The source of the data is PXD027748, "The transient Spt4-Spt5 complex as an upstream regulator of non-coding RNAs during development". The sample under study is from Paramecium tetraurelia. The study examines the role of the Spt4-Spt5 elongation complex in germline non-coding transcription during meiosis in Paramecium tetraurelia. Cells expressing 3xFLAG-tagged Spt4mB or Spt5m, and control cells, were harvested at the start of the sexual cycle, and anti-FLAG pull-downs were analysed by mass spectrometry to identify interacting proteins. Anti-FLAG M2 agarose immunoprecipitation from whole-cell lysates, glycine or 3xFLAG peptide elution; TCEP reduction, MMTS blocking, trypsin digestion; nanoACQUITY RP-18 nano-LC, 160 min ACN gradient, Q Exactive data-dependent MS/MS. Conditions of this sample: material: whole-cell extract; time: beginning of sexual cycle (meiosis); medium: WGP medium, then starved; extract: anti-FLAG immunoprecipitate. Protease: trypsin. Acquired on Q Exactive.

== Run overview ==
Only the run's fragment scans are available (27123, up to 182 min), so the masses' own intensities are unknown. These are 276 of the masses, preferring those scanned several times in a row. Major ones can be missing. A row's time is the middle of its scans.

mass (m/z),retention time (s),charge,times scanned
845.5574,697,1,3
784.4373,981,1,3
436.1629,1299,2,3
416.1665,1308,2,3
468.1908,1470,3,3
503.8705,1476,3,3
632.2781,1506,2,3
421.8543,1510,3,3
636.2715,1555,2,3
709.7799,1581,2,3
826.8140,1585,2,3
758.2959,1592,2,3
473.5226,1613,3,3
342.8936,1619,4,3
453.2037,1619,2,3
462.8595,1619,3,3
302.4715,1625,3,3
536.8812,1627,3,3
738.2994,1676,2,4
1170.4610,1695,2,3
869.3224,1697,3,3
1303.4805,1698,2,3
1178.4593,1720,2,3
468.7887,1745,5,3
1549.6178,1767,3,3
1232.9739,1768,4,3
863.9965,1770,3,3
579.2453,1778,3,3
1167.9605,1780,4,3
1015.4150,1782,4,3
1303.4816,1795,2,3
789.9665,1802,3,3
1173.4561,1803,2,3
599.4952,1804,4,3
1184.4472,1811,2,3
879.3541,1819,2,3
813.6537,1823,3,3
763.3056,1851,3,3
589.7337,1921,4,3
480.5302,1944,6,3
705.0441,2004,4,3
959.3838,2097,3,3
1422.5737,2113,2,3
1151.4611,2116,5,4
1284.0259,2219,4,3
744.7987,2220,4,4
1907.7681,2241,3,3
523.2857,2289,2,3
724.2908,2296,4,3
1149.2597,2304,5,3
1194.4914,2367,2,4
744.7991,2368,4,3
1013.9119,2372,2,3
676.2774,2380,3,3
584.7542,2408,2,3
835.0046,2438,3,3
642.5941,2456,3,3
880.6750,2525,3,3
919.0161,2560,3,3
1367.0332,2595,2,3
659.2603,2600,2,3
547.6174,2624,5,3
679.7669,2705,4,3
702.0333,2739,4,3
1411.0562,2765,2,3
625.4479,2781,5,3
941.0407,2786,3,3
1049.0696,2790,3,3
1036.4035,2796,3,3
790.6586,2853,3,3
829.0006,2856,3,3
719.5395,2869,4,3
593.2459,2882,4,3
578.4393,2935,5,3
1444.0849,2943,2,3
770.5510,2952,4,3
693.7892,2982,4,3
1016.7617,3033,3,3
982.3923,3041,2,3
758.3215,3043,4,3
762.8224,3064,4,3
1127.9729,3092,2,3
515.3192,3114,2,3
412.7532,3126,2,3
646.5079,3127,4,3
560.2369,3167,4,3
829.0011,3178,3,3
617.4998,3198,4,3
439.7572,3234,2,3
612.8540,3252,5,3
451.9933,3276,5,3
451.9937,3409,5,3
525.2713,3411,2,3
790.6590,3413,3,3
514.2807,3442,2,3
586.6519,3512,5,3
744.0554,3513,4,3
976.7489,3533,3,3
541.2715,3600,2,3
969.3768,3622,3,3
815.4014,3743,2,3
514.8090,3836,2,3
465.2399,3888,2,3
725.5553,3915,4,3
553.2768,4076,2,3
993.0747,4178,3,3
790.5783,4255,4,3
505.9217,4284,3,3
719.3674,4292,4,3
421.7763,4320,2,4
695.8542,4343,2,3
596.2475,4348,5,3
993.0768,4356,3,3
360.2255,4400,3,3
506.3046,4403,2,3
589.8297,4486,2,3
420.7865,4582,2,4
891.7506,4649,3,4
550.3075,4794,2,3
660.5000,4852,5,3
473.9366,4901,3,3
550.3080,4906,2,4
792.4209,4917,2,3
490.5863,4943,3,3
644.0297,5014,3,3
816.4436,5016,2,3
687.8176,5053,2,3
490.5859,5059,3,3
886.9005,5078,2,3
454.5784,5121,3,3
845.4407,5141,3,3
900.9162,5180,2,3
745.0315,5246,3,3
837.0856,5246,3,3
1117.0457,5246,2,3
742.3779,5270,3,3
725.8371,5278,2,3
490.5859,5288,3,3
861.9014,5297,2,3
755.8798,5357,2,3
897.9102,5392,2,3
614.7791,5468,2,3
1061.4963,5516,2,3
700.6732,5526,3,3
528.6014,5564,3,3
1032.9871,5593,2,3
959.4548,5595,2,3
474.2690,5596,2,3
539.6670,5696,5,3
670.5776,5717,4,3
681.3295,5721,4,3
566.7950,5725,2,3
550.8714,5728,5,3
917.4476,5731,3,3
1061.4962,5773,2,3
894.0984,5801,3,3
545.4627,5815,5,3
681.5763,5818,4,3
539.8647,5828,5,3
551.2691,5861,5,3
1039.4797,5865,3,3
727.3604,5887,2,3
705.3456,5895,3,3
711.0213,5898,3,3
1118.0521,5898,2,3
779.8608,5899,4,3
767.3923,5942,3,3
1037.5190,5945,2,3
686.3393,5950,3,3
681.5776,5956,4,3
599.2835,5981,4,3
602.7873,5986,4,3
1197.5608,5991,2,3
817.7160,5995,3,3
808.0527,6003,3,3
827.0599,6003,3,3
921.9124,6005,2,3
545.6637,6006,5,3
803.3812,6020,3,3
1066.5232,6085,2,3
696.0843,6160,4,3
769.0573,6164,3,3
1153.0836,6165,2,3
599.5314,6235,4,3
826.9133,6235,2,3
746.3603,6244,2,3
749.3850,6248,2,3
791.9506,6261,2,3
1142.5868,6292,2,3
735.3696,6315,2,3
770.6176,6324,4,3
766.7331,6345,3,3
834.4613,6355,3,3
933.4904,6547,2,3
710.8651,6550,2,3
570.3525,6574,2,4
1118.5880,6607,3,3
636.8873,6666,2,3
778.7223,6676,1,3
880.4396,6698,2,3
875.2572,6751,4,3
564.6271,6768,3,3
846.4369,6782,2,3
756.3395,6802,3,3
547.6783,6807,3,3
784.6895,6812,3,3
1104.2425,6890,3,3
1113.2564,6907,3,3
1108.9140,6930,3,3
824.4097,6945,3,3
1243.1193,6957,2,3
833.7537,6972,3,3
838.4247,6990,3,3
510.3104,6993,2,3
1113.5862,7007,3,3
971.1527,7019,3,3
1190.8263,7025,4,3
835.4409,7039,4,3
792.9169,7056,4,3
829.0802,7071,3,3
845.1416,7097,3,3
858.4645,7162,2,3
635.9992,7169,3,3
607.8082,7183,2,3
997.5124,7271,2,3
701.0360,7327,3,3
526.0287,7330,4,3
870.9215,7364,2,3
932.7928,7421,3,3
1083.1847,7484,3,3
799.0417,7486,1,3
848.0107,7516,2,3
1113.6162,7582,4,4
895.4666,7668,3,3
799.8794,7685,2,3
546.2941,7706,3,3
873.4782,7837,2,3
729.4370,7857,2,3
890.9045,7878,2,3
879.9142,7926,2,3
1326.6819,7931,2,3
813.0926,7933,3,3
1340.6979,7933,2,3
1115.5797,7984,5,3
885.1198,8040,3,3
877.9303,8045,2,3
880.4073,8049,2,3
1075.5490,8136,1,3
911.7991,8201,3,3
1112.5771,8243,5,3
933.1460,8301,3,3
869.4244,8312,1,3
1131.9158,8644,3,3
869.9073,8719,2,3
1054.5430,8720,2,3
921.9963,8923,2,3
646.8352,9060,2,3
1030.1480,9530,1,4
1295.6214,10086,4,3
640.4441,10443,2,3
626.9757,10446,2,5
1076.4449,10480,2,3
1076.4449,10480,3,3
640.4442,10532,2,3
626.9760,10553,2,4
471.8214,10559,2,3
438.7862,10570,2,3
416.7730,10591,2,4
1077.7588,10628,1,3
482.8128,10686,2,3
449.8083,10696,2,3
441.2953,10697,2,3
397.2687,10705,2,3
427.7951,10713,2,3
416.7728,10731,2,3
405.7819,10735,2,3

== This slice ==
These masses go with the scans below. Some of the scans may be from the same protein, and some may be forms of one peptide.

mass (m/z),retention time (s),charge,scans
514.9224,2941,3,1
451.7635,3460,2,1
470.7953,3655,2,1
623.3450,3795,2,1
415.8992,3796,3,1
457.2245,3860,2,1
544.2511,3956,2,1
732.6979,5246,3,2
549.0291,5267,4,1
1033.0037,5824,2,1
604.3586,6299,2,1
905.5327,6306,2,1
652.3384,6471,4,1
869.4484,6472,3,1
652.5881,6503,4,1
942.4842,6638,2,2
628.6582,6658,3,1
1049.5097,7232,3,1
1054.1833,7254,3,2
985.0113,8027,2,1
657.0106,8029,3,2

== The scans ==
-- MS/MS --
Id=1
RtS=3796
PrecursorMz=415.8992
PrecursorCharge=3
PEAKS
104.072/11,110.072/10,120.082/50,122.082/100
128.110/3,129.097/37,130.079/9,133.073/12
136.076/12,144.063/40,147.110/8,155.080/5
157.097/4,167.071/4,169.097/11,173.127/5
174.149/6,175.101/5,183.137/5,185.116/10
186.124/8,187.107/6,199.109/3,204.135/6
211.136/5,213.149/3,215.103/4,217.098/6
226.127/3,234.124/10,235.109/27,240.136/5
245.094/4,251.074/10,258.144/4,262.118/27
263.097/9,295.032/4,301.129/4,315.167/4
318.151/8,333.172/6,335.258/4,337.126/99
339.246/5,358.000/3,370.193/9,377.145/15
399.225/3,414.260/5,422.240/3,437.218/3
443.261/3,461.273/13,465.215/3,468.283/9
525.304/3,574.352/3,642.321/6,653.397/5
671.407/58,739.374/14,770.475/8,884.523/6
Identified fragments:
| m/z | ion |
|---|---|
| 120.082 | imm F |
| 186.124 | y2-H2O+ |
| 187.107 | a2+ |
| 204.135 | y2+ |
| 215.103 | b2+ |
| 315.167 | y3-H2O+ |
| 333.172 | y3+ |
| 377.145 | internal DFN |
| 443.261 | y4-H2O+ |
| 461.273 | y4+ |
| 468.283 | internal PIKE |
| 525.304 | internal PIKEG |
| 574.352 | y5+ |
| 653.397 | y6-H2O+ |
| 671.407 | y6+ |
| 770.475 | y7+ |
| 884.523 | y8+ |
Candidate peptides:
1. VDFNVPIKEGK, probability 99%
From: Phosphoglycerate kinase (GSPATT00023302001, A0E4B1)

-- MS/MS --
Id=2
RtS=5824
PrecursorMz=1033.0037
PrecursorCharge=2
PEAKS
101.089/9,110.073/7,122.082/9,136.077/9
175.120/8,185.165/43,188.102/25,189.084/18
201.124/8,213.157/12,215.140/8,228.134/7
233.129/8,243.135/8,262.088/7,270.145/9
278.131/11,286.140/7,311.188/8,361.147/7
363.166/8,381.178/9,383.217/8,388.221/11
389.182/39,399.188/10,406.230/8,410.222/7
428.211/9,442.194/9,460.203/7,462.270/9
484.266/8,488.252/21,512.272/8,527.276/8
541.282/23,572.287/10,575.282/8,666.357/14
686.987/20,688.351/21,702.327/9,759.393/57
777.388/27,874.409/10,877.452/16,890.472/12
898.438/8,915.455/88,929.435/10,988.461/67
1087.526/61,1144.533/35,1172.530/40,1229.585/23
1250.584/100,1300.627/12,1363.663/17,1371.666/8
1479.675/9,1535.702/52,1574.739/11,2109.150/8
Identified fragments:
| m/z | ion |
|---|---|
| 110.073 | imm H |
| 136.077 | imm Y |
| 175.120 | y1+ |
| 201.124 | internal LS |
| 215.140 | a2+ |
| 243.135 | b2+ |
| 286.140 | internal LGD |
| 383.217 | y3+ |
| 399.188 | b4-H2O+ |
| 484.266 | y4+ |
| 512.272 | b5-H2O+ |
| 541.282 | y5+ |
| 688.351 | y6+ |
| 702.327 | b7+ |
| 759.393 | y7+ |
| 874.409 | y8+ |
| 988.461 | y9+ |
| 1087.526 | y10+ |
| 1250.584 | y11+ |
| 1363.663 | y12+ |
| 1535.702 | y14+ |
Candidate peptides:
1. ELSSLGDIYVNDAFGTAHR, probability 99%
From: Phosphoglycerate kinase (GSPATT00023302001, A0E4B1)

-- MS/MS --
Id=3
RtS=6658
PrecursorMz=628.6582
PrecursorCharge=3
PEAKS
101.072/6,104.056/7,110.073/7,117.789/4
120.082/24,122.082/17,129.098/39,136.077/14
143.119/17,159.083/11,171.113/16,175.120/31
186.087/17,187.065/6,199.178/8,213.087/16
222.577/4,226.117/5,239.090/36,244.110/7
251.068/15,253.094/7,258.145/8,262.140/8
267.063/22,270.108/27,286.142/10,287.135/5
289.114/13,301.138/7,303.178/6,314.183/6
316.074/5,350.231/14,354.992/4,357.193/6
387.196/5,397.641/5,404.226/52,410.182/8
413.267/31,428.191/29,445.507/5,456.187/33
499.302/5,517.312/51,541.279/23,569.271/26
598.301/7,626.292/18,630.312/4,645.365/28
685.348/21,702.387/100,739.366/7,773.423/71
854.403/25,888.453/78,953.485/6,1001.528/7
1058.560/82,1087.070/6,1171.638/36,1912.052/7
Identified fragments:
| m/z | ion |
|---|---|
| 101.072 | imm Q |
| 143.119 | internal GI-CO |
| 171.113 | internal GI |
| 175.120 | y1+ |
| 186.087 | internal GQ |
| 213.087 | internal PD |
| 244.110 | internal GW |
| 258.145 | b3+ |
| 270.108 | internal PDG |
| 286.142 | internal GLD |
| 303.178 | y2+ |
| 314.183 | y5-H2O++ |
| 357.193 | internal GWL |
| 387.196 | y3-NH3+ |
| 404.226 | y3+ |
| 456.187 | internal PDGW |
| 499.302 | y4-H2O+ |
| 517.312 | y4+ |
| 569.271 | internal PDGWL |
| 626.292 | internal PDGWLG |
| 645.365 | y5+ |
| 702.387 | y6+ |
| 773.423 | y7+ |
| 888.453 | y8+ |
| 1001.528 | y9+ |
| 1058.560 | y10+ |
| 1171.638 | y11+ |
Candidate peptides:
1. SGIPDGWLGLDAGQLTQR, probability 99%
From: Phosphoglycerate kinase (GSPATT00023302001, A0E4B1)

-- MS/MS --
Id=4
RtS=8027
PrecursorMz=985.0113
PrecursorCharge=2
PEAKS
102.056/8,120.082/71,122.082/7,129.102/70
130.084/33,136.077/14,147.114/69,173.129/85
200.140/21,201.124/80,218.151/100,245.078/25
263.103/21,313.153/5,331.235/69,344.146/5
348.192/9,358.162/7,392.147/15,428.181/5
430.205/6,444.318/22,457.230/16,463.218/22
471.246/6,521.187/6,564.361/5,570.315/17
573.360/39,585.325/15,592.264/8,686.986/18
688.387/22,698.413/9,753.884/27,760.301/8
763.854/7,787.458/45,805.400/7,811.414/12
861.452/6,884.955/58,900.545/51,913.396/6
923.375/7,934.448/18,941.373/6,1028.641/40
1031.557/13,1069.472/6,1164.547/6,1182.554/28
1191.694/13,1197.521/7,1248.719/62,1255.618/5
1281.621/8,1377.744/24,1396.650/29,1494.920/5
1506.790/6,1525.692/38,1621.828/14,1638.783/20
Identified fragments:
| m/z | ion |
|---|---|
| 102.056 | imm E |
| 120.082 | imm F |
| 129.102 | y1-H2O+ |
| 130.084 | y1-NH3+ |
| 136.077 | imm Y |
| 147.114 | y1+ |
| 173.129 | a2+ |
| 200.140 | y2-H2O+ |
| 201.124 | b2+ |
| 218.151 | y2+ |
| 245.078 | internal DE |
| 263.103 | internal FD |
| 331.235 | y3+ |
| 344.146 | internal VDE |
| 348.192 | b3+ |
| 358.162 | internal DEI |
| 392.147 | internal FDE |
| 444.318 | y4+ |
| 457.230 | internal IVDE |
| 463.218 | b4+ |
| 471.246 | internal DEIL |
| 521.187 | internal FDEE |
| 573.360 | y5+ |
| 592.264 | b5+ |
| 688.387 | y6+ |
| 760.301 | b7-H2O+ |
| 787.458 | y7+ |
| 811.414 | y14++ |
| 884.955 | y15++ |
| 900.545 | y8+ |
| 913.396 | a8+ |
| 923.375 | b8-H2O+ |
| 941.373 | b8+ |
| 1028.641 | y9+ |
| 1069.472 | b9+ |
| 1164.547 | b10-H2O+ |
| 1182.554 | b10+ |
| 1191.694 | y10+ |
| 1248.719 | y11+ |
| 1281.621 | b11+ |
| 1377.744 | y12+ |
| 1396.650 | b12+ |
| 1506.790 | y13+ |
| 1525.692 | b13+ |
| 1621.828 | y14+ |
| 1638.783 | b14+ |
Candidate peptides:
1. SLFDEEGYKIVDEILAK, probability 99%
From: Phosphoglycerate kinase (GSPATT00023302001, A0E4B1)

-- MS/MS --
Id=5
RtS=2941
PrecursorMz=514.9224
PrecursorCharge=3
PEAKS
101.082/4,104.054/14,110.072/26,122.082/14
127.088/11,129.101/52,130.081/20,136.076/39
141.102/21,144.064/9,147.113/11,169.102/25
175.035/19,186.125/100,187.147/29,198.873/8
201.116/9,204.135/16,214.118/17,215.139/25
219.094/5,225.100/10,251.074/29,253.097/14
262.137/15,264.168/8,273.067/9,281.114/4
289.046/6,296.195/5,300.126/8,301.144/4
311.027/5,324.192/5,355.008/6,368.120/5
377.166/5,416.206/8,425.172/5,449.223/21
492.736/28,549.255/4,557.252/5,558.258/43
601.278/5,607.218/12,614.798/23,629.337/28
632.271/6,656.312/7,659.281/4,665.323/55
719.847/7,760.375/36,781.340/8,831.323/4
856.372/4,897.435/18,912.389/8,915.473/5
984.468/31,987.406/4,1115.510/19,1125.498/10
Identified fragments:
| m/z | ion |
|---|---|
| 104.054 | imm M |
| 110.072 | imm H |
| 129.101 | y1-H2O+ |
| 147.113 | y1+ |
| 186.125 | a2+ |
| 204.135 | y2+ |
| 214.118 | b2+ |
| 215.139 | internal TL |
| 225.100 | internal SH |
| 449.223 | y8++ |
| 492.736 | y9++ |
| 549.255 | y10-H2O++ |
| 558.258 | y10++ |
| 614.798 | y11++ |
| 629.337 | y6+ |
| 656.312 | y12-H2O++ |
| 665.323 | y12++ |
| 760.375 | y7+ |
| 897.435 | y8+ |
| 984.468 | y9+ |
| 1115.510 | y10+ |
Candidate peptides:
1. NVTLMSHMGRPDGK, probability 99%
From: Phosphoglycerate kinase (GSPATT00023302001, A0E4B1)

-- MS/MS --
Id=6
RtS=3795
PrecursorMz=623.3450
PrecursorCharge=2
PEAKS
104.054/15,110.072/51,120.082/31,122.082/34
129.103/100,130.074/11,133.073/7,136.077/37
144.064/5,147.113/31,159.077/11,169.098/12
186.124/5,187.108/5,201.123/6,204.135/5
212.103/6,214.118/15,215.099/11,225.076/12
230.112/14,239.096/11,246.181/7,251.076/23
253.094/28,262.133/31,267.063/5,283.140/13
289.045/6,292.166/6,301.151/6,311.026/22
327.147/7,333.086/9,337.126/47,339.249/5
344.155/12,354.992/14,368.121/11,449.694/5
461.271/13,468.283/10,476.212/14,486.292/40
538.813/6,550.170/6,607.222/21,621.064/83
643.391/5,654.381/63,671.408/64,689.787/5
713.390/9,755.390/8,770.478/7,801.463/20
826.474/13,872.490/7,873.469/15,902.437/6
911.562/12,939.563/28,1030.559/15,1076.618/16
The same neutral mass as scan 1, in a different charge state and at about the same time. Recurring here: scan 1's b2+, y2+, y4+, y6+ and y7+.
Identified fragments:
| m/z | ion |
|---|---|
| 120.082 | imm F |
| 129.103 | y1-H2O+ |
| 147.113 | y1+ |
| 186.124 | y2-H2O+ |
| 187.108 | a2+ |
| 204.135 | y2+ |
| 215.099 | b2+ |
| 344.155 | b3-H2O+ |
| 461.271 | y4+ |
| 468.283 | internal PIKE |
| 476.212 | b4+ |
| 654.381 | y6-NH3+ |
| 671.408 | y6+ |
| 770.478 | y7+ |
Candidate peptides:
1. VDFNVPIKEGK, probability 99%
From: Phosphoglycerate kinase (GSPATT00023302001, A0E4B1)

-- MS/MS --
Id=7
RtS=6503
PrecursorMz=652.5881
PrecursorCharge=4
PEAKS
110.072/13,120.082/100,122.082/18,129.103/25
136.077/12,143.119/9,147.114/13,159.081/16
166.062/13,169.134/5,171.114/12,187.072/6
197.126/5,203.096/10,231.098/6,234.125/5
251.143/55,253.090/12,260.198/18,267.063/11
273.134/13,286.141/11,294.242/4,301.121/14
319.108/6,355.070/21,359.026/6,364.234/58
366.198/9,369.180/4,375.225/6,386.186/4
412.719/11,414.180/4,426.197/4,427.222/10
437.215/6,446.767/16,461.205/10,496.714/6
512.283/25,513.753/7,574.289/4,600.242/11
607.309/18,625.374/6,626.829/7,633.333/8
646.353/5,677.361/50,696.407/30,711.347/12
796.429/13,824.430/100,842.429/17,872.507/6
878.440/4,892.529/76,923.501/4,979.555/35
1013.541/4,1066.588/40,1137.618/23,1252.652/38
Identified fragments:
| m/z | ion |
|---|---|
| 110.072 | imm H |
| 120.082 | imm F |
| 129.103 | y1-H2O+ |
| 143.119 | internal GL-CO |
| 147.114 | y1+ |
| 171.114 | internal GL |
| 187.072 | internal DA |
| 260.198 | y2+ |
| 286.141 | internal GLD |
| 319.108 | internal CGTG |
| 364.234 | b3+ |
| 375.225 | y3+ |
| 412.719 | b7++ |
| 427.222 | internal LPTD |
| 437.215 | internal ALHD |
| 446.767 | y8++ |
| 461.205 | internal PTDF |
| 512.283 | y4+ |
| 513.753 | b9++ |
| 625.374 | y5+ |
| 626.829 | y12++ |
| 633.333 | internal PVALHD |
| 677.361 | b6+ |
| 696.407 | y6+ |
| 824.430 | b7+ |
| 842.429 | y17++ |
| 892.529 | y8+ |
| 923.501 | b8+ |
| 979.555 | y9+ |
| 1066.588 | y10+ |
| 1137.618 | y11+ |
| 1252.652 | y12+ |
Candidate peptides:
1. IHLPTDFVCGTGLDASSPVALHDLK as its M+1 isotope, probability 99%
From: Phosphoglycerate kinase (GSPATT00023302001, A0E4B1)

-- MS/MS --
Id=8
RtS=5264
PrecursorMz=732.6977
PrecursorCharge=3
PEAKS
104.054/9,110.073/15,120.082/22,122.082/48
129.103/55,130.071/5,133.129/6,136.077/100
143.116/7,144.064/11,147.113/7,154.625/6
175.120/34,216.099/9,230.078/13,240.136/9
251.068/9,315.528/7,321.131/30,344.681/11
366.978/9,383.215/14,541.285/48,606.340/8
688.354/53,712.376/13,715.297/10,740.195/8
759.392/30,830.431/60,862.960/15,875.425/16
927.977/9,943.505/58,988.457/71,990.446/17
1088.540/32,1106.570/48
Identified fragments:
| m/z | ion |
|---|---|
| 110.073 | imm H |
| 120.082 | imm F |
| 136.077 | imm Y |
| 175.120 | y1+ |
| 230.078 | internal ND |
| 240.136 | b2-H2O+ |
| 344.681 | y6++ |
| 383.215 | y3+ |
| 541.285 | y5+ |
| 688.354 | y6+ |
| 759.392 | y7+ |
| 830.431 | b8+ |
| 943.505 | b9+ |
| 988.457 | y9+ |
| 1106.570 | b10+ |
Candidate peptides:
1. KELSSLGDIYVNDAFGTAHR as its M+3 isotope, probability 65%
2. KELSSLGDIYVN(deam)DAFGTAHR as its M+2 isotope, probability 25%
Deamidation and a 13C precursor both add about 1 Da.
From: Phosphoglycerate kinase (GSPATT00023302001, A0E4B1)

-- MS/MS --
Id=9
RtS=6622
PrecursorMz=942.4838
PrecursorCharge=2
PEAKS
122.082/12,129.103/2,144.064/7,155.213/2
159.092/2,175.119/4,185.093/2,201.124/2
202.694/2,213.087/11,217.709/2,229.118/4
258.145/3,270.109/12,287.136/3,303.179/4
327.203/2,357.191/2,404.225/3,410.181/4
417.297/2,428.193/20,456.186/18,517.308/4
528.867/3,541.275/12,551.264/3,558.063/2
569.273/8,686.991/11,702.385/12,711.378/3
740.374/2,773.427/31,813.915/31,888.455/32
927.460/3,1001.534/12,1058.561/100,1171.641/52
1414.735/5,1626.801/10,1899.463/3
The same neutral mass as scan 3, at another charge. Shared peaks include that scan's y3+, y4+, y6+, y7+, y8+, y9+, y10+ and y11+.
Identified fragments:
| m/z | ion |
|---|---|
| 159.092 | imm W |
| 175.119 | y1+ |
| 185.093 | internal PD-CO |
| 201.124 | internal LD-CO |
| 213.087 | internal PD |
| 229.118 | internal LD |
| 258.145 | b3+ |
| 270.109 | internal PDG |
| 303.179 | y2+ |
| 357.191 | internal GWL |
| 404.225 | y3+ |
| 456.186 | internal PDGW |
| 517.308 | y4+ |
| 569.273 | internal PDGWL |
| 702.385 | y6+ |
| 773.427 | y7+ |
| 813.915 | y15++ |
| 888.455 | y8+ |
| 1001.534 | y9+ |
| 1058.561 | y10+ |
| 1171.641 | y11+ |
| 1414.735 | y13+ |
Candidate peptides:
1. SGIPDGWLGLDAGQLTQR, probability 99%
From: Phosphoglycerate kinase (GSPATT00023302001, A0E4B1)

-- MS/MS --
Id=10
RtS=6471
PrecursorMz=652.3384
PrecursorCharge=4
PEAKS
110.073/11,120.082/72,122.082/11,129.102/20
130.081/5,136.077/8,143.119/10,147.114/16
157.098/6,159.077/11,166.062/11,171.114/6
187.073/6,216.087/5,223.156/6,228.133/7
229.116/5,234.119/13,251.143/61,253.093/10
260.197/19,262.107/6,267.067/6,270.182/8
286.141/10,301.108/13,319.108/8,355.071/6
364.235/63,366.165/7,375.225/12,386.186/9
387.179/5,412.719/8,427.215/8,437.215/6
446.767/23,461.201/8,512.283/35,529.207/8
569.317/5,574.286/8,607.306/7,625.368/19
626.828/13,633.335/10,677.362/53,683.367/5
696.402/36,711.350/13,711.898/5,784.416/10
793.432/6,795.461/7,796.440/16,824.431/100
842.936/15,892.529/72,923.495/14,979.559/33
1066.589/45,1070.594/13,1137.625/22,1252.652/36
Identified fragments:
| m/z | ion |
|---|---|
| 110.073 | imm H |
| 120.082 | imm F |
| 129.102 | y1-H2O+ |
| 143.119 | internal GL-CO |
| 147.114 | y1+ |
| 159.077 | internal GT |
| 171.114 | internal GL |
| 187.073 | internal DA |
| 223.156 | a2+ |
| 229.116 | internal LD |
| 253.093 | internal HD |
| 260.197 | y2+ |
| 286.141 | internal GLD |
| 319.108 | internal CGTG |
| 364.235 | b3+ |
| 375.225 | y3+ |
| 412.719 | b7++ |
| 437.215 | internal ALHD |
| 446.767 | y8++ |
| 461.201 | internal PTDF |
| 512.283 | y4+ |
| 569.317 | y11++ |
| 625.368 | y5+ |
| 626.828 | y12++ |
| 633.335 | internal PVALHD |
| 677.362 | b6+ |
| 683.367 | y13++ |
| 696.402 | y6+ |
| 796.440 | a7+ |
| 824.431 | b7+ |
| 892.529 | y8+ |
| 923.495 | b8+ |
| 979.559 | y9+ |
| 1066.589 | y10+ |
| 1137.625 | y11+ |
| 1252.652 | y12+ |
Candidate peptides:
1. IHLPTDFVCGTGLDASSPVALHDLK, probability 99%
From: Phosphoglycerate kinase (GSPATT00023302001, A0E4B1)

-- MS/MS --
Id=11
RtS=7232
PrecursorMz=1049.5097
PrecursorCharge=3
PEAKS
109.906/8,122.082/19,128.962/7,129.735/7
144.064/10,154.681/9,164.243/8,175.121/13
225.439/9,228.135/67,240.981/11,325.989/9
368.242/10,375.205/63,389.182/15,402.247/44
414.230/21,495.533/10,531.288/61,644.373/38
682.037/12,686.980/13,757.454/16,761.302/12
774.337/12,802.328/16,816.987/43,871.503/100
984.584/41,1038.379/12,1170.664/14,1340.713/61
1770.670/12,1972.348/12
Identified fragments:
| m/z | ion |
|---|---|
| 175.121 | y1+ |
| 228.135 | b2+ |
| 375.205 | b3+ |
| 402.247 | y3+ |
| 531.288 | y4+ |
| 644.373 | y5+ |
| 757.454 | y6+ |
| 871.503 | y7+ |
| 984.584 | y8+ |
| 1340.713 | y12+ |
Candidate peptides:
1. INFVNDCVGSEATEAANAGNGQINLLENLR, probability 90%
From: a variant or close relative of Phosphoglycerate kinase (GSPATT00023302001, A0E4B1)

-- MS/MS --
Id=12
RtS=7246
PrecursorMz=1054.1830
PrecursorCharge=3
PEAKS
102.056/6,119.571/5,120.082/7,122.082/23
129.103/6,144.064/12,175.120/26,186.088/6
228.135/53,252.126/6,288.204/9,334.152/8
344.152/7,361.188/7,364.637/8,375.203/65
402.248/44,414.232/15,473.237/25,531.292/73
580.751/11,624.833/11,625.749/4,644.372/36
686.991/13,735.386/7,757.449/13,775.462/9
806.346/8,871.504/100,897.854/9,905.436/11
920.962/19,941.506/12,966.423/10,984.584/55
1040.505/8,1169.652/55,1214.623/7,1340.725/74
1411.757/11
Identified fragments:
| m/z | ion |
|---|---|
| 102.056 | imm E |
| 120.082 | imm F |
| 175.120 | y1+ |
| 186.088 | internal NA |
| 228.135 | b2+ |
| 288.204 | y2+ |
| 361.188 | internal NFV |
| 375.203 | b3+ |
| 402.248 | y3+ |
| 531.292 | y4+ |
| 644.372 | y5+ |
| 757.449 | y6+ |
| 806.346 | b7+ |
| 871.504 | y7+ |
| 905.436 | b8+ |
| 984.584 | y8+ |
| 1169.652 | y10+ |
| 1340.725 | y12+ |
| 1411.757 | y13+ |
Candidate peptides:
1. INFVNDCVGSEAVEASNAGNGQINLLENLR, probability 99%
From: Phosphoglycerate kinase (GSPATT00023302001, A0E4B1)

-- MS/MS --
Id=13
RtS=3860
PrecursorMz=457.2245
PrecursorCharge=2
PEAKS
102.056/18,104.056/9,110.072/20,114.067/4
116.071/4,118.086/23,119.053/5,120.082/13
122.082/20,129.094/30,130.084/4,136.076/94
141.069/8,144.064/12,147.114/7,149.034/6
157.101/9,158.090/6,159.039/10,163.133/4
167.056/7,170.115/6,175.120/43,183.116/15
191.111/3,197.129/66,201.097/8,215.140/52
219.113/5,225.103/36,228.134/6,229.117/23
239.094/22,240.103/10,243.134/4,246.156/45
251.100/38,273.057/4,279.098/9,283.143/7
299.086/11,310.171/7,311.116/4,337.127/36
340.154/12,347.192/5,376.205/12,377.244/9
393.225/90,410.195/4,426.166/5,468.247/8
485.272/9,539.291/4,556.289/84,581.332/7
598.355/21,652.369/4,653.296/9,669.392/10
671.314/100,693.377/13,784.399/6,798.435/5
Identified fragments:
| m/z | ion |
|---|---|
| 102.056 | a1+ |
| 120.082 | imm F |
| 136.076 | imm Y |
| 158.090 | y1-NH3+ |
| 175.120 | y1+ |
| 215.140 | a2+ |
| 219.113 | internal FA |
| 229.117 | internal LD |
| 243.134 | b2+ |
| 246.156 | y2+ |
| 279.098 | internal DY |
| 340.154 | b3-H2O+ |
| 393.225 | y3+ |
| 426.166 | internal DYF |
| 556.289 | y4+ |
| 671.314 | y5+ |
| 784.399 | y6+ |
Candidate peptides:
1. ELDYFAR, probability 99%
From: Phosphoglycerate kinase (GSPATT00023302001, A0E4B1)

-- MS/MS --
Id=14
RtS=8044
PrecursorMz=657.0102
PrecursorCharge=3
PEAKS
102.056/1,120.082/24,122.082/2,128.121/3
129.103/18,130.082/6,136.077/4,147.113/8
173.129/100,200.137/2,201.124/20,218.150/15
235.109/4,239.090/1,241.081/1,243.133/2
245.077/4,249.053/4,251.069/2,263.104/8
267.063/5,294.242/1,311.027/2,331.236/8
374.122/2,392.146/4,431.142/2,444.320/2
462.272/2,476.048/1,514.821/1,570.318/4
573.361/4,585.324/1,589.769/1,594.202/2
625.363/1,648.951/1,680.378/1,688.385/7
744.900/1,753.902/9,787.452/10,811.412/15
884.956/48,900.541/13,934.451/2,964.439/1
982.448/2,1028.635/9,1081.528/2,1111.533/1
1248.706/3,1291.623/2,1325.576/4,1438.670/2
The same neutral mass as scan 4, in a different charge state and at about the same time. The peaks in common include that scan's y5+, y6+, y7+, y8+, y9+, y11+, y14++ and y15++.
Identified fragments:
| m/z | ion |
|---|---|
| 102.056 | imm E |
| 120.082 | imm F |
| 129.103 | y1-H2O+ |
| 136.077 | imm Y |
| 147.113 | y1+ |
| 173.129 | a2+ |
| 201.124 | b2+ |
| 218.150 | y2+ |
| 235.109 | internal FD-CO |
| 243.133 | internal EI |
| 245.077 | internal DE |
| 263.104 | internal FD |
| 331.236 | y3+ |
| 374.122 | internal DEE |
| 392.146 | internal FDE |
| 431.142 | internal DEEG |
| 444.320 | y4+ |
| 462.272 | internal GYKI |
| 514.821 | y9++ |
| 573.361 | y5+ |
| 680.378 | y12-H2O++ |
| 688.385 | y6+ |
| 744.900 | y13-H2O++ |
| 753.902 | y13++ |
| 787.452 | y7+ |
| 811.412 | y14++ |
| 884.956 | y15++ |
| 900.541 | y8+ |
| 1028.635 | y9+ |
| 1248.706 | y11+ |
Candidate peptides:
1. SLFDEEGYKIVDEILAK, probability 99%
From: Phosphoglycerate kinase (GSPATT00023302001, A0E4B1)

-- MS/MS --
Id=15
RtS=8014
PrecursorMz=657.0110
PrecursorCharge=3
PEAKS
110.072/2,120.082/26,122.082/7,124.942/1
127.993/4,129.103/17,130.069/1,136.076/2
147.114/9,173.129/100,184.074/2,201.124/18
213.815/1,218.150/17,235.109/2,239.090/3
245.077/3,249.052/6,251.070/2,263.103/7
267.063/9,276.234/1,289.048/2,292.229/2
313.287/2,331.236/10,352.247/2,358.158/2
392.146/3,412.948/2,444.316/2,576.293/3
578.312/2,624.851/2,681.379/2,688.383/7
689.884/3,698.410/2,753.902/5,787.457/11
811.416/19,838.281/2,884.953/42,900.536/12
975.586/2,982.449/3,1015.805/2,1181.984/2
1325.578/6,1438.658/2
Same precursor as scan 14. Shared peaks include that scan's y3+, y4+, y6+, y7+, y8+, y13++, y14++ and y15++.
Identified fragments:
| m/z | ion |
|---|---|
| 120.082 | imm F |
| 129.103 | y1-H2O+ |
| 136.076 | imm Y |
| 147.114 | y1+ |
| 173.129 | a2+ |
| 201.124 | b2+ |
| 218.150 | y2+ |
| 235.109 | internal FD-CO |
| 245.077 | internal DE |
| 263.103 | internal FD |
| 331.236 | y3+ |
| 358.158 | internal DEI |
| 392.146 | internal FDE |
| 444.316 | y4+ |
| 624.851 | y11++ |
| 688.383 | y6+ |
| 753.902 | y13++ |
| 787.457 | y7+ |
| 811.416 | y14++ |
| 884.953 | y15++ |
| 900.536 | y8+ |
Candidate peptides:
1. SLFDEEGYKIVDEILAK, probability 99%
From: Phosphoglycerate kinase (GSPATT00023302001, A0E4B1)

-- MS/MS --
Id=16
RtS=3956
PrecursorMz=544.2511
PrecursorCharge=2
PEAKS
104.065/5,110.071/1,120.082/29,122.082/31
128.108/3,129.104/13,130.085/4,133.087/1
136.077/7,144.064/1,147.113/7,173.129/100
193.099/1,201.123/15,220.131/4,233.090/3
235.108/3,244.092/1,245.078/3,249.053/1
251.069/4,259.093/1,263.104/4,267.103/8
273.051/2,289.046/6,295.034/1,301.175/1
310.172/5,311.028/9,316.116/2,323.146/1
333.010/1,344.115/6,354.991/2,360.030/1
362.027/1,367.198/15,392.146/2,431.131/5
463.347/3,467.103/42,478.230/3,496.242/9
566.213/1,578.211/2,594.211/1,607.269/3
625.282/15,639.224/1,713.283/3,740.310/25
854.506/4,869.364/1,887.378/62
Compared with scan 4, the neutral mass is about 881.52 Da lighter. Recurring here: that scan's b2+ and y1+. Shifted by that mass: that scan's y11+ to 367.198 (y3+ here), y13+ to 625.282 (y5+ here), y14+ to 740.310 (y6+ here).
Identified fragments:
| m/z | ion |
|---|---|
| 120.082 | imm F |
| 129.104 | y1-H2O+ |
| 130.085 | y1-NH3+ |
| 136.077 | imm Y |
| 147.113 | y1+ |
| 173.129 | a2+ |
| 201.123 | b2+ |
| 235.108 | internal FD-CO |
| 245.078 | internal DE |
| 259.093 | internal EE |
| 263.104 | internal FD |
| 316.116 | internal EEG |
| 367.198 | y3+ |
| 392.146 | internal FDE |
| 478.230 | y4-H2O+ |
| 496.242 | y4+ |
| 607.269 | y5-H2O+ |
| 625.282 | y5+ |
| 740.310 | y6+ |
| 869.364 | y7-H2O+ |
| 887.378 | y7+ |
Candidate peptides:
1. SLFDEEGYK, probability 99%
From: Phosphoglycerate kinase (GSPATT00023302001, A0E4B1)

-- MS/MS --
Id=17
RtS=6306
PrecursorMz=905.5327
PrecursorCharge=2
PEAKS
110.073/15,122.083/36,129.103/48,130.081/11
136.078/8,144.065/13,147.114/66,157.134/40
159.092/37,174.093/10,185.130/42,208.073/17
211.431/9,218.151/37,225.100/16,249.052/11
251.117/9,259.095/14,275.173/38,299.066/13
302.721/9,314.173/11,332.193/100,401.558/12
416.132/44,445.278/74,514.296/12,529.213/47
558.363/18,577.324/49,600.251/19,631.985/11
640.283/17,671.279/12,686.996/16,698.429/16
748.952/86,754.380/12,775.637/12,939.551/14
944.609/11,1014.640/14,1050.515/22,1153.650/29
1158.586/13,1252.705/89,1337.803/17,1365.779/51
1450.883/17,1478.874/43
Identified fragments:
| m/z | ion |
|---|---|
| 129.103 | y1-H2O+ |
| 147.114 | y1+ |
| 157.134 | a2+ |
| 185.130 | b2+ |
| 218.151 | y2+ |
| 275.173 | y3+ |
| 314.173 | b3+ |
| 332.193 | y4+ |
| 445.278 | y5+ |
| 558.363 | y6+ |
| 577.324 | b10++ |
| 698.429 | y13++ |
| 748.952 | y14++ |
| 1014.640 | y10+ |
| 1153.650 | b10+ |
| 1252.705 | b11+ |
| 1337.803 | a12+ |
| 1365.779 | b12+ |
| 1450.883 | a13+ |
| 1478.874 | b13+ |
Candidate peptides:
1. ALETPQRPFLVILGGAK, probability 99%
From: Phosphoglycerate kinase (GSPATT00023302001, A0E4B1)

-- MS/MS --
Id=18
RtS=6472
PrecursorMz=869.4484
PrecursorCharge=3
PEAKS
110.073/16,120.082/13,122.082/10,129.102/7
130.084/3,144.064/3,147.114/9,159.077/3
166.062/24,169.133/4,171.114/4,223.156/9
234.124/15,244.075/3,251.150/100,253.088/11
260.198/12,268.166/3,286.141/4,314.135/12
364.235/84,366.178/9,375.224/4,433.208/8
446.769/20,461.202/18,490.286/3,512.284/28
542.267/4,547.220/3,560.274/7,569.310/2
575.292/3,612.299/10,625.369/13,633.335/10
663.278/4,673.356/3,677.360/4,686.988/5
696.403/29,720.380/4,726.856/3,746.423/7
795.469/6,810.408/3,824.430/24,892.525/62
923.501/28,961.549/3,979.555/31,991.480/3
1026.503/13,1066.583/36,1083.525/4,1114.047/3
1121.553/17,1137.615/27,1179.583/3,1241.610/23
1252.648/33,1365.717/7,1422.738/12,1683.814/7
Same neutral mass as scan 10, in a different charge state and at about the same time. Shared peaks include that scan's y6+, y8+, y8++, y9+, y10+, y11+, y11++ and y12+.
Identified fragments:
| m/z | ion |
|---|---|
| 110.073 | imm H |
| 120.082 | imm F |
| 129.102 | y1-H2O+ |
| 130.084 | y1-NH3+ |
| 147.114 | y1+ |
| 159.077 | internal GT |
| 171.114 | internal GL |
| 223.156 | a2+ |
| 251.150 | b2+ |
| 260.198 | y2+ |
| 268.166 | internal PVA |
| 286.141 | internal GLD |
| 314.135 | internal PTD |
| 364.235 | b3+ |
| 366.178 | internal LHD |
| 375.224 | y3+ |
| 446.769 | y8++ |
| 461.202 | internal PTDF |
| 490.286 | y9++ |
| 512.284 | y4+ |
| 542.267 | b10++ |
| 560.274 | internal PTDFV |
| 569.310 | y11++ |
| 612.299 | b12-H2O++ |
| 625.369 | y5+ |
| 633.335 | internal PVALHD |
| 663.278 | internal PTDFVC |
| 677.360 | b6+ |
| 696.403 | y6+ |
| 795.469 | y7+ |
| 824.430 | b7+ |
| 892.525 | y8+ |
| 923.501 | b8+ |
| 961.549 | y9-H2O+ |
| 979.555 | y9+ |
| 991.480 | b20++ |
| 1026.503 | b9+ |
| 1066.583 | y10+ |
| 1083.525 | b10+ |
| 1137.615 | y11+ |
| 1241.610 | b12+ |
| 1252.648 | y12+ |
| 1365.717 | y13+ |
| 1422.738 | y14+ |
| 1683.814 | y17+ |
Candidate peptides:
1. IHLPTDFVCGTGLDASSPVALHDLK, probability 99%
From: Phosphoglycerate kinase (GSPATT00023302001, A0E4B1)

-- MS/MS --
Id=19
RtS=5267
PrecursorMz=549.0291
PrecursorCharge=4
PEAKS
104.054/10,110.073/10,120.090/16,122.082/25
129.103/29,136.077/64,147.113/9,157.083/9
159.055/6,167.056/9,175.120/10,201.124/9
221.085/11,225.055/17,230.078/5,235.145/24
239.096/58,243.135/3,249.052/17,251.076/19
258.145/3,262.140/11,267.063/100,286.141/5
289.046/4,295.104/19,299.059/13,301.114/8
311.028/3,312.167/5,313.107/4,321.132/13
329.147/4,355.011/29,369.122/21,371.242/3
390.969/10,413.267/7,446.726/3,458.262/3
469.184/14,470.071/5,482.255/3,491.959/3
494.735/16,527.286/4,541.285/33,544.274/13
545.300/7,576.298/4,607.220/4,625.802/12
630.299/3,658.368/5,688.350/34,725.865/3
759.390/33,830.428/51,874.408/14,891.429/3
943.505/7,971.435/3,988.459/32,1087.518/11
Compared with scan 2, this peptide measures about 128.09 Da heavier. Shared peaks include that scan's y1+, y5+, y6+, y7+, y8+, y9+ and y10+. Shifted by that mass: scan 2's b7+ to 830.428 (b8+ here).
Identified fragments:
| m/z | ion |
|---|---|
| 110.073 | imm H |
| 136.077 | imm Y |
| 175.120 | y1+ |
| 258.145 | b2+ |
| 262.140 | y5-H2O++ |
| 286.141 | internal LGD |
| 301.114 | internal NDA |
| 329.147 | internal VND |
| 458.262 | b4+ |
| 494.735 | y9++ |
| 527.286 | b5-H2O+ |
| 541.285 | y5+ |
| 544.274 | y10++ |
| 545.300 | b5+ |
| 625.802 | y11++ |
| 688.350 | y6+ |
| 759.390 | y7+ |
| 830.428 | b8+ |
| 874.408 | y8+ |
| 943.505 | b9+ |
| 971.435 | y9-NH3+ |
| 988.459 | y9+ |
| 1087.518 | y10+ |
Candidate peptides:
1. KELSSLGDIYVNDAFGTAHR, probability 99%
From: Phosphoglycerate kinase (GSPATT00023302001, A0E4B1)

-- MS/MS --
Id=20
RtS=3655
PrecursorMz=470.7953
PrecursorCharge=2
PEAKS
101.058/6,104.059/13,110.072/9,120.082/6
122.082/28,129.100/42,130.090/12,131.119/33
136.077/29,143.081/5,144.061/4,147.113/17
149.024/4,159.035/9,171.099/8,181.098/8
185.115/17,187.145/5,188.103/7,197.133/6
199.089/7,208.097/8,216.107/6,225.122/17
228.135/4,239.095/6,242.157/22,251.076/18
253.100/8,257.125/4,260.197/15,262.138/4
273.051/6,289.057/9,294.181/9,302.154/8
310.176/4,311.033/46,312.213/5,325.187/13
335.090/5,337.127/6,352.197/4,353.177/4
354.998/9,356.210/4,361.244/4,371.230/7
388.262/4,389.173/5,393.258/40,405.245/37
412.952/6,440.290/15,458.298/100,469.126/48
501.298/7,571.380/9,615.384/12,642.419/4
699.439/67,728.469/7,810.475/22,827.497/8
Identified fragments:
| m/z | ion |
|---|---|
| 147.113 | y1+ |
| 225.122 | b2-NH3+ |
| 257.125 | internal QGA |
| 260.197 | y2+ |
| 352.197 | b4-H2O+ |
| 361.244 | y3+ |
| 405.245 | y8-H2O++ |
| 440.290 | y4-H2O+ |
| 458.298 | y4+ |
| 571.380 | y5+ |
| 642.419 | y6+ |
| 699.439 | y7+ |
| 810.475 | y8-NH3+ |
| 827.497 | y8+ |
Candidate peptides:
1. IQGAIPTIK, probability 50%
2. IQGAIPTLK, probability 50%
Leucine and isoleucine cannot be told apart here.
From: Phosphoglycerate kinase (GSPATT00023302001, A0E4B1)

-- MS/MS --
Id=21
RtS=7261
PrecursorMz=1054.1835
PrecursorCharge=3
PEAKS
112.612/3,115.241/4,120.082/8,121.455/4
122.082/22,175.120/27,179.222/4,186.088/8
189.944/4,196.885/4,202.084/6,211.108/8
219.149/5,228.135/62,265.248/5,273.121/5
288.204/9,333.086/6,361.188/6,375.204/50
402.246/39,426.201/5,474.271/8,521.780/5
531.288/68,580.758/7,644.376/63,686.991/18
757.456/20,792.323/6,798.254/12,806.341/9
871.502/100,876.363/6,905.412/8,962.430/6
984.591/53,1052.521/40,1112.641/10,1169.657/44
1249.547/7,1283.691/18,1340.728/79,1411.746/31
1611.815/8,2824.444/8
The same precursor as scan 12 and at about the same time. Shared peaks include scan 12's y4+, y5+, y6+, y7+, y8+, y10+, y12+ and y13+.
Identified fragments:
| m/z | ion |
|---|---|
| 120.082 | imm F |
| 175.120 | y1+ |
| 186.088 | internal NA |
| 202.084 | internal SN |
| 211.108 | b2-NH3+ |
| 228.135 | b2+ |
| 273.121 | internal ASN |
| 288.204 | y2+ |
| 333.086 | internal NDC |
| 361.188 | internal NFV |
| 375.204 | b3+ |
| 402.246 | y3+ |
| 474.271 | b4+ |
| 531.288 | y4+ |
| 644.376 | y5+ |
| 757.456 | y6+ |
| 806.341 | b7+ |
| 871.502 | y7+ |
| 905.412 | b8+ |
| 962.430 | b9+ |
| 984.591 | y8+ |
| 1112.641 | y9+ |
| 1169.657 | y10+ |
| 1249.547 | b12+ |
| 1283.691 | y11+ |
| 1340.728 | y12+ |
| 1411.746 | y13+ |
Candidate peptides:
1. INFVNDCVGSEAVEASNAGNGQINLLENLR, probability 99%
From: Phosphoglycerate kinase (GSPATT00023302001, A0E4B1)

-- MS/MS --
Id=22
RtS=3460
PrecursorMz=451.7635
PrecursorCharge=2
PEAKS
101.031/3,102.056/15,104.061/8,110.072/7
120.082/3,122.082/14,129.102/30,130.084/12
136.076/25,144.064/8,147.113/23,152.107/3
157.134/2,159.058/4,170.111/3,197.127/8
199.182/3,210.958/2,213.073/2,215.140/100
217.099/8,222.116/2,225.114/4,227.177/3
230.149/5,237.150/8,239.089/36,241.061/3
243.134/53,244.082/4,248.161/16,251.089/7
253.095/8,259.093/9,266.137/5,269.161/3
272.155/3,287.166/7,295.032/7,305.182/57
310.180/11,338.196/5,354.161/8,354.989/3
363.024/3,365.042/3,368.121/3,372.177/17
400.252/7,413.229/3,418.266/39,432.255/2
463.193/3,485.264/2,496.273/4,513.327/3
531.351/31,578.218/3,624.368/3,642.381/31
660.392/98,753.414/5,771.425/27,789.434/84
Identified fragments:
| m/z | ion |
|---|---|
| 102.056 | imm E |
| 129.102 | y1-H2O+ |
| 130.084 | y1-NH3+ |
| 147.113 | y1+ |
| 199.182 | internal LL-CO |
| 215.140 | a2+ |
| 227.177 | internal LL |
| 230.149 | y2-H2O+ |
| 243.134 | b2+ |
| 248.161 | y2+ |
| 259.093 | internal EE |
| 305.182 | y3+ |
| 372.177 | b3+ |
| 400.252 | y4-H2O+ |
| 418.266 | y4+ |
| 485.264 | b4+ |
| 531.351 | y5+ |
| 642.381 | y6-H2O+ |
| 660.392 | y6+ |
| 771.425 | y7-H2O+ |
| 789.434 | y7+ |
Candidate peptides:
1. LEELLGTK, probability 99%
From: Phosphoglycerate kinase (GSPATT00023302001, A0E4B1)

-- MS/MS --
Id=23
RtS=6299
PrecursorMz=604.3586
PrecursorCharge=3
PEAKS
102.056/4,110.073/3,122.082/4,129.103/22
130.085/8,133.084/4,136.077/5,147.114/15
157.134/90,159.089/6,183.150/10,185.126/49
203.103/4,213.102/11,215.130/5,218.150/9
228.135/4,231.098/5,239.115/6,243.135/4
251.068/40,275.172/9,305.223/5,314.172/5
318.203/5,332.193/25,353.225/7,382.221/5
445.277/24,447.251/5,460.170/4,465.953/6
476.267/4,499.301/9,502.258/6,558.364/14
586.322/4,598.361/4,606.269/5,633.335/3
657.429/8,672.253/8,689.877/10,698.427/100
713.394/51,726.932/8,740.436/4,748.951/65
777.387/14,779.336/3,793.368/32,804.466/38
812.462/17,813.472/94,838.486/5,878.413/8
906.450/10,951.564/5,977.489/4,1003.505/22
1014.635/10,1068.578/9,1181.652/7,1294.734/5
Identified fragments:
| m/z | ion |
|---|---|
| 102.056 | imm E |
| 129.103 | y1-H2O+ |
| 130.085 | y1-NH3+ |
| 147.114 | y1+ |
| 157.134 | a2+ |
| 185.126 | b2+ |
| 203.103 | internal ET-CO |
| 218.150 | y2+ |
| 228.135 | internal LGG |
| 231.098 | internal ET |
| 243.135 | internal LE |
| 275.172 | y3+ |
| 314.172 | b3+ |
| 332.193 | y4+ |
| 382.221 | internal PQR |
| 445.277 | y5+ |
| 447.251 | b8++ |
| 558.364 | y6+ |
| 657.429 | y7+ |
| 698.427 | y13++ |
| 740.436 | y14-NH3++ |
| 748.951 | y14++ |
| 804.466 | y15-H2O++ |
| 813.472 | y15++ |
| 1014.635 | y10+ |
Candidate peptides:
1. ALETPQRPFLVILGGAK as its M+1 isotope, probability 99%
From: Phosphoglycerate kinase (GSPATT00023302001, A0E4B1)

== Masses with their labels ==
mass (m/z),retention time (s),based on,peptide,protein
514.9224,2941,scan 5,NVTLMSHMGRPDGK,Phosphoglycerate kinase (A0E4B1)
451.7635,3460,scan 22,LEELLGTK,Phosphoglycerate kinase (A0E4B1)
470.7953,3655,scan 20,IQGAIPTIK (I or L uncertain),Phosphoglycerate kinase (A0E4B1)
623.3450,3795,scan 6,VDFNVPIKEGK,Phosphoglycerate kinase (A0E4B1)
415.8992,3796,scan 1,VDFNVPIKEGK,Phosphoglycerate kinase (A0E4B1)
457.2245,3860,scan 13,ELDYFAR,Phosphoglycerate kinase (A0E4B1)
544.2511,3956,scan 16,SLFDEEGYK,Phosphoglycerate kinase (A0E4B1)
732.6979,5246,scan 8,KELSSLGDIYVNDAFGTAHR as its M+3 isotope (uncertain),Phosphoglycerate kinase (A0E4B1)
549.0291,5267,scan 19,KELSSLGDIYVNDAFGTAHR,Phosphoglycerate kinase (A0E4B1)
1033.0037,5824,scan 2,ELSSLGDIYVNDAFGTAHR,Phosphoglycerate kinase (A0E4B1)
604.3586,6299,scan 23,ALETPQRPFLVILGGAK as its M+1 isotope,Phosphoglycerate kinase (A0E4B1)
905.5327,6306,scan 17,ALETPQRPFLVILGGAK,Phosphoglycerate kinase (A0E4B1)
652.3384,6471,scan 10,IHLPTDFVCGTGLDASSPVALHDLK,Phosphoglycerate kinase (A0E4B1)
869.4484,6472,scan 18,IHLPTDFVCGTGLDASSPVALHDLK,Phosphoglycerate kinase (A0E4B1)
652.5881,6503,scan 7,IHLPTDFVCGTGLDASSPVALHDLK as its M+1 isotope,Phosphoglycerate kinase (A0E4B1)
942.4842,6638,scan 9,SGIPDGWLGLDAGQLTQR,Phosphoglycerate kinase (A0E4B1)
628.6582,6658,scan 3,SGIPDGWLGLDAGQLTQR,Phosphoglycerate kinase (A0E4B1)
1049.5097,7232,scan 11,INFVNDCVGSEATEAANAGNGQINLLENLR,a variant or close relative of Phosphoglycerate kinase (A0E4B1)
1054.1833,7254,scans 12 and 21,INFVNDCVGSEAVEASNAGNGQINLLENLR,Phosphoglycerate kinase (A0E4B1)
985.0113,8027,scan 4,SLFDEEGYKIVDEILAK,Phosphoglycerate kinase (A0E4B1)
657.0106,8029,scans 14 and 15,SLFDEEGYKIVDEILAK,Phosphoglycerate kinase (A0E4B1)

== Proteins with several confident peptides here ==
- Scans 1, 2, 3, 4, 5, 6, 7, 8, 9, 10, 11, 12, 13, 14, 15, 16, 17, 18, 19, 20, 21, 22 and 23: 14 peptides of Phosphoglycerate kinase (GSPATT00023302001, A0E4B1) or of its close relatives.